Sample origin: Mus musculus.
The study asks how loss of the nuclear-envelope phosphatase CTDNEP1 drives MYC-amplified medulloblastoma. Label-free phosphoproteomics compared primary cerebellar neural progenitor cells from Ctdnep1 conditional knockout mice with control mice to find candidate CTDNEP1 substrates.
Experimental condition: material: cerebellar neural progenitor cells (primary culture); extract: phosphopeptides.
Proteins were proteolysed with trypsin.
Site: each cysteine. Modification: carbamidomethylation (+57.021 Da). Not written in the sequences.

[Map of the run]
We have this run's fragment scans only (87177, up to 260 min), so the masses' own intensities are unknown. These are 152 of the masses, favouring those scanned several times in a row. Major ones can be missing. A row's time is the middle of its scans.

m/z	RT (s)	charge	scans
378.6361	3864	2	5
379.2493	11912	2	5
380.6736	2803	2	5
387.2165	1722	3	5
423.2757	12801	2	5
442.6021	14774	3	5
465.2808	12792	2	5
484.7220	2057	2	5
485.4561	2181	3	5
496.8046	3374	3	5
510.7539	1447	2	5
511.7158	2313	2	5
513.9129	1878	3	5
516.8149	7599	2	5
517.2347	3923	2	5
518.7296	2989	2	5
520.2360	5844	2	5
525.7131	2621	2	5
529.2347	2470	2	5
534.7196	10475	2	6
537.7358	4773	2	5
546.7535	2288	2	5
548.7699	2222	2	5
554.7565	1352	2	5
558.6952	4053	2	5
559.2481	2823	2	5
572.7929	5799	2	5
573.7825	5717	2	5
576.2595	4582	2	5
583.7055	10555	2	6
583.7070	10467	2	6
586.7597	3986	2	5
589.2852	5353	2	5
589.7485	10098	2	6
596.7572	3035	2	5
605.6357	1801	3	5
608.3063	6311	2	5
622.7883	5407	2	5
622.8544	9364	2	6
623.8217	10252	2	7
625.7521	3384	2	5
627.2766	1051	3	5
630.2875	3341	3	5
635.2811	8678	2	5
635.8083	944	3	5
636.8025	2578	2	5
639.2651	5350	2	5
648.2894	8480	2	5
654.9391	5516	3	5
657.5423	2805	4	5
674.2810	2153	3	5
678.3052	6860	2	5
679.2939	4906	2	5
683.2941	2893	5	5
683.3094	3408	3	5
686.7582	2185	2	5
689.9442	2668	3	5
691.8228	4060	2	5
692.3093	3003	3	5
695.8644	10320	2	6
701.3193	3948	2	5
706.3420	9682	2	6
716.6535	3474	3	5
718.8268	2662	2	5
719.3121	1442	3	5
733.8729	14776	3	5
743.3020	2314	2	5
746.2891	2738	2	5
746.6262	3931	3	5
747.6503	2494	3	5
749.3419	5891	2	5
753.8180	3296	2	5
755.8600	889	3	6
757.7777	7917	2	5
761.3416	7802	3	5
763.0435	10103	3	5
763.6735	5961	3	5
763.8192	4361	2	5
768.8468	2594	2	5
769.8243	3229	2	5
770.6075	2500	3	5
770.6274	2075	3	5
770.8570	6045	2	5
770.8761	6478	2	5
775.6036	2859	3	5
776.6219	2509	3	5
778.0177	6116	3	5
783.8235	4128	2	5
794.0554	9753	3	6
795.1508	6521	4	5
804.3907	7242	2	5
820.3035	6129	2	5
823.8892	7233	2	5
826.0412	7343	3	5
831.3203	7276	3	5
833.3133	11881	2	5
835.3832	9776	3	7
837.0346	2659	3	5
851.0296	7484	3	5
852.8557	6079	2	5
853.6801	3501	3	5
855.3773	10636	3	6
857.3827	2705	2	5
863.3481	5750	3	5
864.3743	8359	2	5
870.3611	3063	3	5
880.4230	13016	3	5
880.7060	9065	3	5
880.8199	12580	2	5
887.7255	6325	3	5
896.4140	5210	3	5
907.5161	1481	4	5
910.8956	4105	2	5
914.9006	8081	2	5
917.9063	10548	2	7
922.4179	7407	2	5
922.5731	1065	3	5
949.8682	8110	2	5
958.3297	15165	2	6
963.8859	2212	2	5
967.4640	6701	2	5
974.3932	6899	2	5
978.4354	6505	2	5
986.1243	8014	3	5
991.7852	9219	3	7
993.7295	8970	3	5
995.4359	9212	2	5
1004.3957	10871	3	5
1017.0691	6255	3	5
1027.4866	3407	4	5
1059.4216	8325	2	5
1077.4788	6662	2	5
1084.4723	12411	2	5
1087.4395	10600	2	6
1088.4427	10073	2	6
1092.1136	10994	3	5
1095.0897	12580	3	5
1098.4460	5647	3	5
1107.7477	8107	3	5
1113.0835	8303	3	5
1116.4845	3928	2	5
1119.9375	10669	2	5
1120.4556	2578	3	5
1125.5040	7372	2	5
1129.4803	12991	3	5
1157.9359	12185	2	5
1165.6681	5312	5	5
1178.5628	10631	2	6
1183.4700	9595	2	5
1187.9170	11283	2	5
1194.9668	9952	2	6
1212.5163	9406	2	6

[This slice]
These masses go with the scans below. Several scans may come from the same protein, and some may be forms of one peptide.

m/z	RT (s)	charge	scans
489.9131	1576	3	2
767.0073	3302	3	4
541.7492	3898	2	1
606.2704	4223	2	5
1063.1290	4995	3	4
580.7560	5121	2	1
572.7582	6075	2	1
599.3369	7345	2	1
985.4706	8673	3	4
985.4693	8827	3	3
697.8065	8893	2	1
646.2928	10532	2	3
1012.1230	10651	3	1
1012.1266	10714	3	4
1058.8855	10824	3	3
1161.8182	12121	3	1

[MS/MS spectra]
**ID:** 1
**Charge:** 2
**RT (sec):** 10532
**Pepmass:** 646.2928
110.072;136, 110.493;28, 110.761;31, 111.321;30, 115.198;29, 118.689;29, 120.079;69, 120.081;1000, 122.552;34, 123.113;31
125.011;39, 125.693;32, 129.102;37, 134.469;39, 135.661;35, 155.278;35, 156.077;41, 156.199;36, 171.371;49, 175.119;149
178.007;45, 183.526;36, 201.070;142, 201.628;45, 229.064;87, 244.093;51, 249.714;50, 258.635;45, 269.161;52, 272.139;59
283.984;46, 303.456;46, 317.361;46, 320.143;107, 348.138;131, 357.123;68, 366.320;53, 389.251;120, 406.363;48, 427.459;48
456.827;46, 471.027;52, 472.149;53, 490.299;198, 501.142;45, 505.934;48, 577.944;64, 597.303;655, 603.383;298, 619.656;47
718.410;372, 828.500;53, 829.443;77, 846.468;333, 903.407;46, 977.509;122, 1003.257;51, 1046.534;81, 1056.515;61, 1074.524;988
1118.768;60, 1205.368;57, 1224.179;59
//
Call: FS[Phospho]MQDLTTIR
Estimated probability: 99%
Peak identities: 120.081 = Imm-F | 175.119 = y1 | 244.093 = QD internal | 348.138 = b3-H3PO4 | 389.251 = y3 | 490.299 = y4 | 597.303 = precursor-H3PO4^2 | 603.383 = y5 | 718.410 = y6 | 829.443 = y7-NH3 | 846.468 = y7 | 977.509 = y8 | 1046.534 = y9-H3PO4

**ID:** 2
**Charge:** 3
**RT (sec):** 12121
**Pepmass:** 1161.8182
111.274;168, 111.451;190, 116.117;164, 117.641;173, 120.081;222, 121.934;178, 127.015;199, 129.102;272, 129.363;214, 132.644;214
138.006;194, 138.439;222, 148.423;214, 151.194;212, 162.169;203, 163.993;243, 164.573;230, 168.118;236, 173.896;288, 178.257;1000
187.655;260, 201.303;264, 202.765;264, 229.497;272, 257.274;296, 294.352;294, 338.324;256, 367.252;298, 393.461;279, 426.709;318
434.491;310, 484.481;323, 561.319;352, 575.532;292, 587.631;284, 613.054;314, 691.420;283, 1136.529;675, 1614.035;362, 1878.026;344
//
Call: no reliable match

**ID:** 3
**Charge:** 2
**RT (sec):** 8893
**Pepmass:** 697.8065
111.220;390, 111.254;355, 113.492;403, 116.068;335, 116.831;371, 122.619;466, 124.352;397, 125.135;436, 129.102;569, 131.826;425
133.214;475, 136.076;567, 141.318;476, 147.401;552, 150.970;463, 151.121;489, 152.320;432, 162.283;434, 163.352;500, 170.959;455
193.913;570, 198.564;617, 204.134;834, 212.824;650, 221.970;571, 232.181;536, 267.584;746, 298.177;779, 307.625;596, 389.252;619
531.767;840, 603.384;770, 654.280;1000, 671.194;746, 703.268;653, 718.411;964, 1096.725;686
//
Against scan 1, this peptide measures about 103.03 Da heavier. Shared peaks include scan 1's y3, y5 and y6.
Call: SFS[Phospho]M[Oxidation]QDLTTIR
Estimated probability: 85%
Lower-ranked matches: S[Phospho]FSM[Oxidation]QDLTTIR, probability 10%
Peak identities (best match): 389.252 = y3 | 531.767 = y9-H3PO4^2 | 603.384 = y5 | 654.280 = y10^2 | 718.411 = y6

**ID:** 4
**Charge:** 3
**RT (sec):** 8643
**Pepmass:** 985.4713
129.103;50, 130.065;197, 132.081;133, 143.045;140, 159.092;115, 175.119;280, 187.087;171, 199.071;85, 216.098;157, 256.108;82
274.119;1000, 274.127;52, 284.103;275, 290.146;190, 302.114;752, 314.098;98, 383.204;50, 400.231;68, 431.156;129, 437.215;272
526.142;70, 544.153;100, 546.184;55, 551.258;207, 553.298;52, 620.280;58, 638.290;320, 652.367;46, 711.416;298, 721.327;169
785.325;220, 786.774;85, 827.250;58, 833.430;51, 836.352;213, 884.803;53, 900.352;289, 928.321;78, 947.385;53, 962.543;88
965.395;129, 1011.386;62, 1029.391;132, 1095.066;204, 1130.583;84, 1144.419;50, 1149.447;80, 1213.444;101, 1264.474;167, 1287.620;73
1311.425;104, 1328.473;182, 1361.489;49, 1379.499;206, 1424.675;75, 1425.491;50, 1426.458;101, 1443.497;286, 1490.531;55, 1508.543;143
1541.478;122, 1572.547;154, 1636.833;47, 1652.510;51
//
Call: SQSGS[Phospho]PAAPVEQVVIHTDTSGDPTLPQR
Estimated probability: 75%
Lower-ranked matches: SQS[Phospho]GSPAAPVEQVVIHTDTSGDPTLPQR, probability 15%
Peak identities (best match): 175.119 = y1 | 199.071 = b2-NH3 | 216.098 = b2 | 383.204 = y3-NH3 | 400.231 = y3 | 711.416 = y6 | 1095.066 = y20^2 | 1130.583 = y21^2 | 1287.620 = y12 | 1424.675 = y13 | 1636.833 = y15

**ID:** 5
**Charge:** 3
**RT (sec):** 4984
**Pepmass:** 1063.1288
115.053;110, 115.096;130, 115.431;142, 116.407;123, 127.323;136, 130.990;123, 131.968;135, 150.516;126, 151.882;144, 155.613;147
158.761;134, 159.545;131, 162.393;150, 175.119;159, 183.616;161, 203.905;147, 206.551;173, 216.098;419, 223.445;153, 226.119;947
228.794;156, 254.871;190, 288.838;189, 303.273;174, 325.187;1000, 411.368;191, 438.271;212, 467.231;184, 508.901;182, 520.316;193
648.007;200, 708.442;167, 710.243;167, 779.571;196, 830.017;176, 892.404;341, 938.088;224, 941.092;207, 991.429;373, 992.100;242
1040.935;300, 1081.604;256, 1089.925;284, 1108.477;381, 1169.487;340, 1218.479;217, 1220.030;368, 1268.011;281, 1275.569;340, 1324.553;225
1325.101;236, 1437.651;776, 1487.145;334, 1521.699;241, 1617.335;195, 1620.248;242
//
Call: SQPQVLVEQSQSASGRDS[Phospho]DTDVEEESSGR
Estimated probability: 25%
Lower-ranked matches: SQPQVLVEQSQS[Phospho]ASGRDSDTDVEEESSGR, probability 25%; SQPQVLVEQSQSAS[Phospho]GRDSDTDVEEESSGR, probability 20%; SQPQVLVEQS[Phospho]QSASGRDSDTDVEEESSGR, probability 15%
Peak identities (best match): 175.119 = y1 | 216.098 = b2 | 325.187 = PQV internal | 438.271 = PQVL internal | 892.404 = y8 | 991.429 = y27^3 | 1040.935 = y20-H3PO4^2 | 1089.925 = y20^2 | 1108.477 = y10 | 1169.487 = y22-H3PO4^2 | 1218.479 = y22^2 | 1268.011 = y23^2 | 1275.569 = y24-H3PO4^2 | 1324.553 = y24^2 | 1325.101 = y25-H3PO4^2 | 1437.651 = y27-H3PO4^2

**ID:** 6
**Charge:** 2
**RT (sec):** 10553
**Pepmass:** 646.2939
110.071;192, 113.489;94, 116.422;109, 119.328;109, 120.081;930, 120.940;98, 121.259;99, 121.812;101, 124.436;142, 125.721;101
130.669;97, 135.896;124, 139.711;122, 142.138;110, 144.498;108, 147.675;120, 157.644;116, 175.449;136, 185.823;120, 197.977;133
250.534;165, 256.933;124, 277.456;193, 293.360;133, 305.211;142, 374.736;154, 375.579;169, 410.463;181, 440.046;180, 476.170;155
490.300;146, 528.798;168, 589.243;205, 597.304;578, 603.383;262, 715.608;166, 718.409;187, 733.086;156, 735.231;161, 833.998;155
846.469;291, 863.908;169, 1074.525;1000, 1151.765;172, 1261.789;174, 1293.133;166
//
Same precursor as scan 1 and at about the same time. The peaks in common include scan 1's y4, y5, y6 and y7.
Call: FS[Phospho]MQDLTTIR
Estimated probability: 80%
Peak identities: 120.081 = Imm-F | 490.300 = y4 | 597.304 = precursor-H3PO4^2 | 603.383 = y5 | 718.409 = y6 | 846.469 = y7

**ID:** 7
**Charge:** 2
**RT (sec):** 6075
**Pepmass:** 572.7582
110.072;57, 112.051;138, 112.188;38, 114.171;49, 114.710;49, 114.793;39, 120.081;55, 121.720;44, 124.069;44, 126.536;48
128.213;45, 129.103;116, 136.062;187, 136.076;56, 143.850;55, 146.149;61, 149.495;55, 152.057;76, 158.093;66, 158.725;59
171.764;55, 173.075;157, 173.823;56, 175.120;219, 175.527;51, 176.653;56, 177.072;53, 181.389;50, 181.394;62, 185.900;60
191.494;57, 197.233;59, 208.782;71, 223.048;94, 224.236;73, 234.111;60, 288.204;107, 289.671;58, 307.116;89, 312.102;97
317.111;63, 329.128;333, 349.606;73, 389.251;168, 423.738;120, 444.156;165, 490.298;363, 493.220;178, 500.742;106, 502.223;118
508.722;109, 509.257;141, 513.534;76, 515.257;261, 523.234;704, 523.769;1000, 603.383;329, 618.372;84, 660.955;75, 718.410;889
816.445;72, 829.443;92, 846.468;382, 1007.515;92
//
Compared with scan 1, the neutral mass is about 147.07 Da lighter. Recurring here: scan 1's y1, y3, y4, y5, y6 and y7.
Call: S[Phospho]MQDLTTIR
Estimated probability: 99%
Peak identities: 158.093 = y1-NH3 | 175.120 = y1 | 288.204 = y2 | 329.128 = b3-H3PO4 | 389.251 = y3 | 423.738 = y7^2 | 444.156 = b4-H3PO4 | 490.298 = y4 | 523.769 = precursor-H3PO4^2 | 603.383 = y5 | 718.410 = y6 | 829.443 = y7-NH3 | 846.468 = y7

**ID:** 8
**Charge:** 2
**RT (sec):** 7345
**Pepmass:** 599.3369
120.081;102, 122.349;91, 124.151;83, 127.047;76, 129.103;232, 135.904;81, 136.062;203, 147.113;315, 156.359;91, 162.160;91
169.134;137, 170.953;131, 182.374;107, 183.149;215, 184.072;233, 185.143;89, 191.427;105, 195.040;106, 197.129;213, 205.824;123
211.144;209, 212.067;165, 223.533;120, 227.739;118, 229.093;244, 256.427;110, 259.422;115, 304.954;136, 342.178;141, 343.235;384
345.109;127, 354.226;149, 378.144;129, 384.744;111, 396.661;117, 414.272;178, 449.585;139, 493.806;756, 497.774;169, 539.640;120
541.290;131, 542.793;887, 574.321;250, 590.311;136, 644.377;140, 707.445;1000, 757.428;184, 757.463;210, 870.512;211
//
Call: IPVT[Phospho]PPVAPVK
Estimated probability: 99%
Peak identities: 129.103 = y1-H2O | 147.113 = y1 | 169.134 = PV-CO internal | 183.149 = a2 | 197.129 = PV internal | 211.144 = b2 | 343.235 = y3 | 354.226 = y7^2 | 378.144 = PVT[Phospho] internal | 414.272 = y4 | 493.806 = y10-H3PO4^2 | 542.793 = y10^2 | 707.445 = y7 | 757.463 = b8-H3PO4

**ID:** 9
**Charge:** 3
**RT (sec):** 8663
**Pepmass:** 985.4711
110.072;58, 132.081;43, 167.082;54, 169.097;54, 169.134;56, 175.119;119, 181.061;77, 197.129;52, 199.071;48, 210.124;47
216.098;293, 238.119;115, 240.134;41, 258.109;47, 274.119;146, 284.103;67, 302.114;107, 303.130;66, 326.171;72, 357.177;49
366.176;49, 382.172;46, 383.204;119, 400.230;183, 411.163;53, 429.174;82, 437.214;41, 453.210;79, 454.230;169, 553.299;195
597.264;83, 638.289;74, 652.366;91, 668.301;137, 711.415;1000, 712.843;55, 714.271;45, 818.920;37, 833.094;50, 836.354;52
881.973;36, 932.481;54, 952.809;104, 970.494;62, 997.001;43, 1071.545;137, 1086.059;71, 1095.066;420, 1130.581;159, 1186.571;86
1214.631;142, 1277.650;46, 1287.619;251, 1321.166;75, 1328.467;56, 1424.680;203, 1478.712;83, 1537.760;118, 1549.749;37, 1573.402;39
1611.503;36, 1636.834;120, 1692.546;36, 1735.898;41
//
Call: SQSGS[Phospho]PAAPVEQVVIHTDTSGDPTLPQR
Estimated probability: 98%
Peak identities: 110.072 = Imm-H | 169.097 = PA internal | 169.134 = PV-CO internal | 175.119 = y1 | 197.129 = PV internal | 199.071 = b2-NH3 | 216.098 = b2 | 240.134 = PAA internal | 258.109 = EQ internal | 303.130 = b3 | 326.171 = PVE internal | 357.177 = VEQ internal | 383.204 = y3-NH3 | 400.230 = y3 | 429.174 = b5-H3PO4 | 454.230 = PVEQ internal | 553.299 = PVEQV internal | 597.264 = b7-H3PO4 | 652.366 = PVEQVV internal | 668.301 = b8-H3PO4 | 711.415 = y6 | 712.843 = y13^2 | 818.920 = y15^2 | 932.481 = y17^2 | 952.809 = precursor-H3PO4^3 | 970.494 = y9 | 997.001 = y18^2 | 1071.545 = y10 | 1086.059 = y20-H2O^2 | 1095.066 = y20^2 | 1130.581 = y21^2 | 1186.571 = y11 | 1214.631 = y23^2 | 1287.619 = y12 | 1321.166 = y26-H3PO4^2 | 1424.680 = y13 | 1537.760 = y14 | 1636.834 = y15 | 1735.898 = y16

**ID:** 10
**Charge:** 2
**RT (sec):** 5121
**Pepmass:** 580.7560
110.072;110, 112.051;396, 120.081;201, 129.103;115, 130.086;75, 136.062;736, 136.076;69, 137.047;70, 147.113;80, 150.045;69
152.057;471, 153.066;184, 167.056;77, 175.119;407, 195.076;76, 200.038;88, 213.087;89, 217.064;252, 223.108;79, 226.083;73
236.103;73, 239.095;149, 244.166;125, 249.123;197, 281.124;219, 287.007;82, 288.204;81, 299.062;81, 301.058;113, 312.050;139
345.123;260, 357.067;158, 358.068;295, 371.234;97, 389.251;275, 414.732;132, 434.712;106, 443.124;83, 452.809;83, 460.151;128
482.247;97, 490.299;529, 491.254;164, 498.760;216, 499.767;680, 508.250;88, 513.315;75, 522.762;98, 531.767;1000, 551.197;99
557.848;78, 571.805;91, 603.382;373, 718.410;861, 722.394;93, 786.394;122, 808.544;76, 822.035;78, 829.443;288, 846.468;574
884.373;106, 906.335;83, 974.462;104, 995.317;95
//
Against scan 7, this peptide measures about 16.00 Da heavier. Recurring here: scan 7's y1, y2, y3, y4, y5, y6 and y7.
Call: S[Phospho]M[Oxidation]QDLTTIR
Estimated probability: 99%
Peak identities: 175.119 = y1 | 217.064 = b2-H3PO4 | 288.204 = y2 | 345.123 = b3-H3PO4 | 389.251 = y3 | 414.732 = y7-H2O^2 | 460.151 = b4-H3PO4 | 490.299 = y4 | 531.767 = precursor-H3PO4^2 | 603.382 = y5 | 718.410 = y6 | 829.443 = y7-NH3 | 846.468 = y7

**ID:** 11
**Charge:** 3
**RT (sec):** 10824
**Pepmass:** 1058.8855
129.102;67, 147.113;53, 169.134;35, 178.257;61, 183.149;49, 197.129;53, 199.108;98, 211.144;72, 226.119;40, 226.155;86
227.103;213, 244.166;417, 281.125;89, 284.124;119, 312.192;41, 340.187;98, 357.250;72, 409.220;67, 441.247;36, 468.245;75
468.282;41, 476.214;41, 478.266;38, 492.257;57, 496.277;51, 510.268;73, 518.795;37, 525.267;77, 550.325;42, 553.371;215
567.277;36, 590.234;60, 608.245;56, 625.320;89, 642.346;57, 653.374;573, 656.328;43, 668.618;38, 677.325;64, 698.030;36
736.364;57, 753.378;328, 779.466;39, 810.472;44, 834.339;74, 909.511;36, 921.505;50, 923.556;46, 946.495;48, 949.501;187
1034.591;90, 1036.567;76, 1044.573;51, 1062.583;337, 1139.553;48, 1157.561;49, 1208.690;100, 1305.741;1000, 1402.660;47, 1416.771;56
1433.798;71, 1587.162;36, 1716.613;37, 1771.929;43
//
Call: S[Phospho]PNKTPEPLISTGPELQPPTSIEQPVIPK
Estimated probability: 98%
Peak identities: 129.102 = y1-H2O | 147.113 = y1 | 169.134 = PV-CO internal | 183.149 = PL-CO internal | 197.129 = PV internal | 199.108 = TP internal | 211.144 = PL internal | 226.119 = QP internal | 226.155 = y2-H2O | 227.103 = PE internal | 244.166 = y2 | 281.125 = b3-H3PO4 | 284.124 = GPE internal | 340.187 = EPL internal | 357.250 = y3 | 409.220 = b4-H3PO4 | 441.247 = PNKT internal | 468.245 = PELQ internal | 496.277 = PPTSI internal | 510.268 = b5-H3PO4 | 550.325 = PEPLI internal | 553.371 = y5 | 590.234 = b5-H2O | 608.245 = b5 | 625.320 = PPTSIE internal | 653.374 = y12^2 | 656.328 = PTSIEQ internal | 736.364 = b7-H3PO4 | 810.472 = y7 | 834.339 = b7 | 923.556 = y8 | 946.495 = b9-H3PO4 | 1139.553 = b10-H2O | 1157.561 = b10 | 1208.690 = y11 | 1305.741 = y12 | 1402.660 = b13 | 1416.771 = y13-NH3 | 1433.798 = y13 | 1771.929 = b17-H3PO4

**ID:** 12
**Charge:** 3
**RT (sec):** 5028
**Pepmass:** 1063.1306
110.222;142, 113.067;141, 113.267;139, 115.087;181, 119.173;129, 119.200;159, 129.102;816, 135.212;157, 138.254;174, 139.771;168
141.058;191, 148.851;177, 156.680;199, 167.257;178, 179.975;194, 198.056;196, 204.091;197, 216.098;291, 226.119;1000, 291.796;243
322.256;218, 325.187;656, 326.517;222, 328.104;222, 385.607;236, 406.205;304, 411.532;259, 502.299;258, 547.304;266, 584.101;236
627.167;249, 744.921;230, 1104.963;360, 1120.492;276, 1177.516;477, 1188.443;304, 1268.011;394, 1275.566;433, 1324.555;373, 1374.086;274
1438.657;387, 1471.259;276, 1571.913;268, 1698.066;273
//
Call: SQPQVLVEQSQSASGRDSDT[Phospho]DVEEESSGR
Estimated probability: 50%
Lower-ranked matches: SQPQVLVEQSQSASGRDSDTDVEEES[Phospho]SGR, probability 15%; SQPQVLVEQSQSASGRDSDTDVEEESS[Phospho]GR, probability 10%
Peak identities (best match): 216.098 = b2 | 325.187 = PQV internal | 406.205 = y4 | 1104.963 = y21-H3PO4^2 | 1188.443 = y10 | 1268.011 = y23^2 | 1275.566 = y24-H3PO4^2 | 1324.555 = y24^2 | 1374.086 = y25^2

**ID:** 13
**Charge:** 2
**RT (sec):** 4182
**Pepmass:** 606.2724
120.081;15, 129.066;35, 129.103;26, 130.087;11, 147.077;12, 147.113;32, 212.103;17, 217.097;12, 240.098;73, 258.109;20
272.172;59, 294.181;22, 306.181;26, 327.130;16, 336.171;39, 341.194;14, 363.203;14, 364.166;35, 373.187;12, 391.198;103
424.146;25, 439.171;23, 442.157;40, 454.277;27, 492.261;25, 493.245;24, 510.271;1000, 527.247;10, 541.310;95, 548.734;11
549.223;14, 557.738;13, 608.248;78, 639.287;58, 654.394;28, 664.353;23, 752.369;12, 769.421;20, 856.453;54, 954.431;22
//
Call: EQSDISIS[Phospho]PR
Estimated probability: 99%
Peak identities: 240.098 = b2-H2O | 258.109 = b2 | 272.172 = y2 | 327.130 = b3-H2O | 341.194 = y3-H3PO4 | 439.171 = y3 | 442.157 = b4-H2O | 454.277 = y4-H3PO4 | 541.310 = y5-H3PO4 | 639.287 = y5 | 654.394 = y6-H3PO4 | 752.369 = y6 | 769.421 = y7-H3PO4 | 856.453 = y8-H3PO4 | 954.431 = y8

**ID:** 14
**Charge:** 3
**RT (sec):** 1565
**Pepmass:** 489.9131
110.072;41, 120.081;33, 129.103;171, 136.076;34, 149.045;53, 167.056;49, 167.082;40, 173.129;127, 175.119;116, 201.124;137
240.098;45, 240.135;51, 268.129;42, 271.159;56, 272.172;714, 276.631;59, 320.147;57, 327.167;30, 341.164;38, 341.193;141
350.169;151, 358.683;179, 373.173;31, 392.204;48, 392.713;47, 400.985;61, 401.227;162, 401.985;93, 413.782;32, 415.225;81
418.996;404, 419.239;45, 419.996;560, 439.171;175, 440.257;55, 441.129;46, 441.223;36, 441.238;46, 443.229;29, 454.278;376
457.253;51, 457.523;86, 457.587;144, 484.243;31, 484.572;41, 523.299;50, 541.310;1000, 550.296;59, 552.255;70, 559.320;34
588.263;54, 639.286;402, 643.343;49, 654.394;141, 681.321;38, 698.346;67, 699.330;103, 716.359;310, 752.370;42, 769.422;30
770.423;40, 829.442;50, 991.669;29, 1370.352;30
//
Relative to scan 13, this peptide measures about 256.19 Da heavier. Recurring here: that scan's y2, y3, y5 and y6.
Call: KKEQSDISIS[Phospho]PR
Estimated probability: 99%
Peak identities: 129.103 = b2^2 | 173.129 = IS-CO internal | 175.119 = y1 | 201.124 = IS internal | 271.159 = y5-H3PO4^2 | 272.172 = y2 | 276.631 = y4^2 | 320.147 = y5^2 | 341.193 = y3-H3PO4 | 350.169 = b6-NH3^2 | 358.683 = b6^2 | 415.225 = b7^2 | 439.171 = y3 | 454.278 = y4-H3PO4 | 457.253 = precursor-H3PO4^3 | 541.310 = y5-H3PO4 | 552.255 = y4 | 639.286 = y5 | 654.394 = y6-H3PO4 | 698.346 = b6-H2O | 699.330 = b6-NH3 | 716.359 = b6 | 752.370 = y6 | 769.422 = y7-H3PO4 | 829.442 = b7

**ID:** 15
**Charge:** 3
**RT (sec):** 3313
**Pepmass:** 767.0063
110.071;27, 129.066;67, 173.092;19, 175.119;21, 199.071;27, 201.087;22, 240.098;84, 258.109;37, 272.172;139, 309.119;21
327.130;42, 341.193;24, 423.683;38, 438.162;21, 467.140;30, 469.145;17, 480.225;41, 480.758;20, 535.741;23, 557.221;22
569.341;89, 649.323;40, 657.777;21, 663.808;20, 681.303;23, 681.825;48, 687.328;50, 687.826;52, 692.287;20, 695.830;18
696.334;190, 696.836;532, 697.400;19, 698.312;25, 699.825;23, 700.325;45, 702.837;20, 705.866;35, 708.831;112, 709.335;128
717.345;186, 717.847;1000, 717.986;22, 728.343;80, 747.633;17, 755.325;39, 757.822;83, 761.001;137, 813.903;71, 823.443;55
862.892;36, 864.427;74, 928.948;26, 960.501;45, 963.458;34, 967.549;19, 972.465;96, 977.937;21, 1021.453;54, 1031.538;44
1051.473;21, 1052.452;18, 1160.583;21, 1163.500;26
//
Call: EQSETSELHEAHGS[Phospho]QPSLPR
Estimated probability: 99%
Peak identities: 110.071 = Imm-H | 175.119 = y1 | 240.098 = b2-H2O | 258.109 = b2 | 272.172 = y2 | 327.130 = b3-H2O | 480.758 = y9-H3PO4^2 | 557.221 = b5-H2O | 569.341 = y5 | 649.323 = y12-H3PO4^2 | 681.303 = y18^3 | 697.400 = y6 | 698.312 = y12^2 | 705.866 = y13-H3PO4^2 | 761.001 = precursor-H2O^3 | 813.903 = y15-H3PO4^2 | 823.443 = y8-H3PO4 | 862.892 = y15^2 | 864.427 = y16-H3PO4^2 | 928.948 = y17-H3PO4^2 | 960.501 = y9-H3PO4 | 972.465 = y18-H3PO4^2 | 977.937 = y17^2 | 1021.453 = y18^2 | 1031.538 = y10-H3PO4 | 1160.583 = y11-H3PO4

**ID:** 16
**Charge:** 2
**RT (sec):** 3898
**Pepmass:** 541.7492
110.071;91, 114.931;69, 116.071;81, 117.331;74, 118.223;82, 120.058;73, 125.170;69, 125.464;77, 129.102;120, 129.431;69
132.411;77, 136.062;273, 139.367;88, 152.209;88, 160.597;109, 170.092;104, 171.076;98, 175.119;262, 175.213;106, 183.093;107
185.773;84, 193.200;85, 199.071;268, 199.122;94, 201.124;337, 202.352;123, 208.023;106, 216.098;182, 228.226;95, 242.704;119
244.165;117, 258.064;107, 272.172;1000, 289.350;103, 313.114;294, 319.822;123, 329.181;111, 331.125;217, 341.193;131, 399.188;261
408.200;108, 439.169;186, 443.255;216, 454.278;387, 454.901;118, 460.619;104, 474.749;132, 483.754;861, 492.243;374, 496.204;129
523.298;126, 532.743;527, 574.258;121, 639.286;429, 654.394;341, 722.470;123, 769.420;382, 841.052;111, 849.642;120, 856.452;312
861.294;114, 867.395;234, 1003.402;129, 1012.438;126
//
Relative to scan 13, this peptide measures about 129.05 Da lighter. Recurring here: that scan's y2, y3 and y5.
Call: QSDISIS[Phospho]PR
Estimated probability: 99%
Peak identities: 175.119 = y1 | 199.071 = b2-NH3 | 201.124 = IS internal | 216.098 = b2 | 272.172 = y2 | 313.114 = b3-H2O | 331.125 = b3 | 341.193 = y3-H3PO4 | 439.169 = y3 | 454.278 = y4-H3PO4 | 532.743 = precursor-H2O^2 | 639.286 = y5 | 654.394 = y6-H3PO4 | 769.420 = y7-H3PO4 | 856.452 = y8-H3PO4 | 867.395 = y7

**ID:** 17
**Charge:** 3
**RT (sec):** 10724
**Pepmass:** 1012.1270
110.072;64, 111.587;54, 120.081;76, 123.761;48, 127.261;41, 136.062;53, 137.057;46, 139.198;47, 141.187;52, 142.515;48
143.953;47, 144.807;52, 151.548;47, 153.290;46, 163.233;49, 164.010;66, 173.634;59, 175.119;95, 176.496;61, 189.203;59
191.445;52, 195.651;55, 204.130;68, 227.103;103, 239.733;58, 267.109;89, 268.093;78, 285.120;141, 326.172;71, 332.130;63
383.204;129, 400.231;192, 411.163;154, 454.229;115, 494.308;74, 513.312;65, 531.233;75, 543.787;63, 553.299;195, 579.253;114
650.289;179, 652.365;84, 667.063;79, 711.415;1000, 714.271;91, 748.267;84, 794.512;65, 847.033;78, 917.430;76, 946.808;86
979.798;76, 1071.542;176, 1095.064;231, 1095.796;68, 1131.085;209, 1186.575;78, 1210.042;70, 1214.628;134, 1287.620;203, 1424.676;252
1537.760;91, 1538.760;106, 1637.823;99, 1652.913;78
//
Relative to scan 9, the neutral mass is about 79.97 Da heavier. Shared peaks include that scan's y6, y10, y11, y12, y13, y14, y20^2 and y23^2.
Call: S[Phospho]QSGS[Phospho]PAAPVEQVVIHTDTSGDPTLPQR
Estimated probability: 60%
Lower-ranked matches: SQS[Phospho]GS[Phospho]PAAPVEQVVIHTDTSGDPTLPQR, probability 30%
Peak identities (best match): 110.072 = Imm-H | 175.119 = y1 | 285.120 = b3-H3PO4 | 326.172 = PVE internal | 383.204 = y3-NH3 | 400.231 = y3 | 454.229 = PVEQ internal | 513.312 = y4 | 553.299 = PVEQV internal | 652.365 = PVEQVV internal | 711.415 = y6 | 748.267 = b8-H3PO4 | 1071.542 = y10 | 1095.064 = y20^2 | 1186.575 = y11 | 1214.628 = y23^2 | 1287.620 = y12 | 1424.676 = y13 | 1537.760 = y14 | 1538.760 = y14 iso1

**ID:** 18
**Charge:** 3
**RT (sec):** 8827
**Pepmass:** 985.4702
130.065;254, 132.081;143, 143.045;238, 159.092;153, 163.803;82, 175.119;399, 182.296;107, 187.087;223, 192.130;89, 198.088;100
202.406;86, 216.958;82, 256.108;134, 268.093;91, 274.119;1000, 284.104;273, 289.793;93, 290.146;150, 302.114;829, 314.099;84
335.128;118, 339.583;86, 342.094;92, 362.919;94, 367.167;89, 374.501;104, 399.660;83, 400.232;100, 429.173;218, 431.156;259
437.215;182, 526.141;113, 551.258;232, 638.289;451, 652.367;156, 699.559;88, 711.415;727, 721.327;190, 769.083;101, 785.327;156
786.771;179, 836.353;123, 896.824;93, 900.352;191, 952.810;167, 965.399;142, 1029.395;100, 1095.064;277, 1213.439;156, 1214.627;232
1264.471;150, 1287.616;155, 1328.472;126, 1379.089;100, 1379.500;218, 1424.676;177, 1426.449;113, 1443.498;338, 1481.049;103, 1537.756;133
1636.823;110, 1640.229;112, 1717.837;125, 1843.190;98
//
Same precursor as scan 9, but 3 min later. A modification may sit on another residue here, which would move the fragments between the two sites. Shared peaks include scan 9's y3, y6, y12, y13, y14, y15, y20^2 and y23^2.
Call: S[Phospho]QSGSPAAPVEQVVIHTDTSGDPTLPQR
Estimated probability: 65%
Lower-ranked matches: SQSGS[Phospho]PAAPVEQVVIHTDTSGDPTLPQR, probability 20%; SQS[Phospho]GSPAAPVEQVVIHTDTSGDPTLPQR, probability 5%
Peak identities (best match): 175.119 = y1 | 198.088 = b2-H3PO4 | 400.232 = y3 | 429.173 = b5-H3PO4 | 652.367 = PVEQVV internal | 711.415 = y6 | 952.810 = precursor-H3PO4^3 | 1095.064 = y20^2 | 1214.627 = y23^2 | 1287.616 = y12 | 1424.676 = y13 | 1537.756 = y14 | 1636.823 = y15

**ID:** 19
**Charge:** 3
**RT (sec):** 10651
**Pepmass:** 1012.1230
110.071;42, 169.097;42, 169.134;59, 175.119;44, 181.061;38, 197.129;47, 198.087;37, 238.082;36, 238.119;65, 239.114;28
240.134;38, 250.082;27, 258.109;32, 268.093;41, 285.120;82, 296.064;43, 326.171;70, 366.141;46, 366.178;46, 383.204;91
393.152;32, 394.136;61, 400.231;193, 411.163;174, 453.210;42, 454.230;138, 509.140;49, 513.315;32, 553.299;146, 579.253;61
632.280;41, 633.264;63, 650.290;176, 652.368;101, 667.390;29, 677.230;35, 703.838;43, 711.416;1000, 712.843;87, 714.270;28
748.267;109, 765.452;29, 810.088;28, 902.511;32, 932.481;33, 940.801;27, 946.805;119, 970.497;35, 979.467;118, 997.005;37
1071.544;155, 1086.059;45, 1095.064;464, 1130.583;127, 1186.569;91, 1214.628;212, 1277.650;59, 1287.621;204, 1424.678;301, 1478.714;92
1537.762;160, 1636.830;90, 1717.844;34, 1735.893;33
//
Against scan 9, the neutral mass is about 79.96 Da heavier. Recurring here: that scan's y14, y15, y16, y17^2, y18^2, y20^2, y21^2 and y23^2.
Call: S[Phospho]QSGS[Phospho]PAAPVEQVVIHTDTSGDPTLPQR
Estimated probability: 90%
Lower-ranked matches: SQS[Phospho]GS[Phospho]PAAPVEQVVIHTDTSGDPTLPQR, probability 5%
Peak identities (best match): 110.071 = Imm-H | 169.097 = PA internal | 169.134 = PV-CO internal | 175.119 = y1 | 197.129 = PV internal | 198.087 = b2-H3PO4 | 239.114 = HT internal | 240.134 = PAA internal | 258.109 = EQ internal | 285.120 = b3-H3PO4 | 296.064 = b2 | 326.171 = PVE internal | 383.204 = y3-NH3 | 400.231 = y3 | 454.230 = PVEQ internal | 509.140 = b5-H3PO4 | 513.315 = y4 | 553.299 = PVEQV internal | 652.368 = PVEQVV internal | 677.230 = b7-H3PO4 | 703.838 = y13-H2O^2 | 711.416 = y6 | 712.843 = y13^2 | 748.267 = b8-H3PO4 | 932.481 = y17^2 | 970.497 = y9 | 979.467 = precursor-H3PO4^3 | 997.005 = y18^2 | 1071.544 = y10 | 1086.059 = y20-H2O^2 | 1095.064 = y20^2 | 1130.583 = y21^2 | 1186.569 = y11 | 1214.628 = y23^2 | 1277.650 = y25-H3PO4^2 | 1287.621 = y12 | 1424.678 = y13 | 1537.762 = y14 | 1636.830 = y15 | 1735.893 = y16

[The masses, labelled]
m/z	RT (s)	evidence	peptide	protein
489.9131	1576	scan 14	KKEQSDISIS[Phospho]PR	Rsrc2
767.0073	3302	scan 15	EQSETSELHEAHGS[Phospho]QPSLPR	Mdc1
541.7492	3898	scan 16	QSDISIS[Phospho]PR	Rsrc2
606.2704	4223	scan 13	EQSDISIS[Phospho]PR	Rsrc2
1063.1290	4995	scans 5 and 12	SQPQVLVEQSQSASGRDSDT[Phospho]DVEEESSGR (uncertain)	Mdc1, if the peptide is right
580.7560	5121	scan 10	S[Phospho]M[Oxidation]QDLTTIR	Reep1
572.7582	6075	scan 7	S[Phospho]MQDLTTIR	Reep1
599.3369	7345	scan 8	IPVT[Phospho]PPVAPVK	Mdc1
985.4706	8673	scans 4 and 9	SQSGS[Phospho]PAAPVEQVVIHTDTSGDPTLPQR	Mdc1
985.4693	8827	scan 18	S[Phospho]QSGSPAAPVEQVVIHTDTSGDPTLPQR (site uncertain)	Mdc1
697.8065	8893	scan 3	SFS[Phospho]M[Oxidation]QDLTTIR (site uncertain)	Reep1
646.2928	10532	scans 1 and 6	FS[Phospho]MQDLTTIR	Reep1
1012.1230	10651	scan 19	S[Phospho]QSGS[Phospho]PAAPVEQVVIHTDTSGDPTLPQR (site uncertain)	Mdc1
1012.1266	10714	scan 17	S[Phospho]QSGS[Phospho]PAAPVEQVVIHTDTSGDPTLPQR (site uncertain)	Mdc1
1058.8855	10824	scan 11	S[Phospho]PNKTPEPLISTGPELQPPTSIEQPVIPK	Mdc1
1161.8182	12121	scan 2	not assigned	-

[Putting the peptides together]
- Scans 1, 3, 7 and 10: 3 peptides of Receptor expression-enhancing protein 1 (Reep1, Q8BGH4). These scans cover residues 150-160 of its 201 residues. Scan 6 may belong here too.
- Scans 4, 5, 8, 9, 11, 15, 17, 18 and 19: 5 peptides of Mediator of DNA damage checkpoint protein 1 (Mdc1, Q5PSV9). These scans cover residues 322-332, 425-453, 591-618, 719-738 and 1128-1156 of its 1707 residues. Scan 12 may belong here too.
- Scans 13, 14 and 16: 3 peptides of Arginine/serine-rich coiled-coil protein 2 (Rsrc2, S4R2L4). These scans cover residues 23-34 of its 434 residues.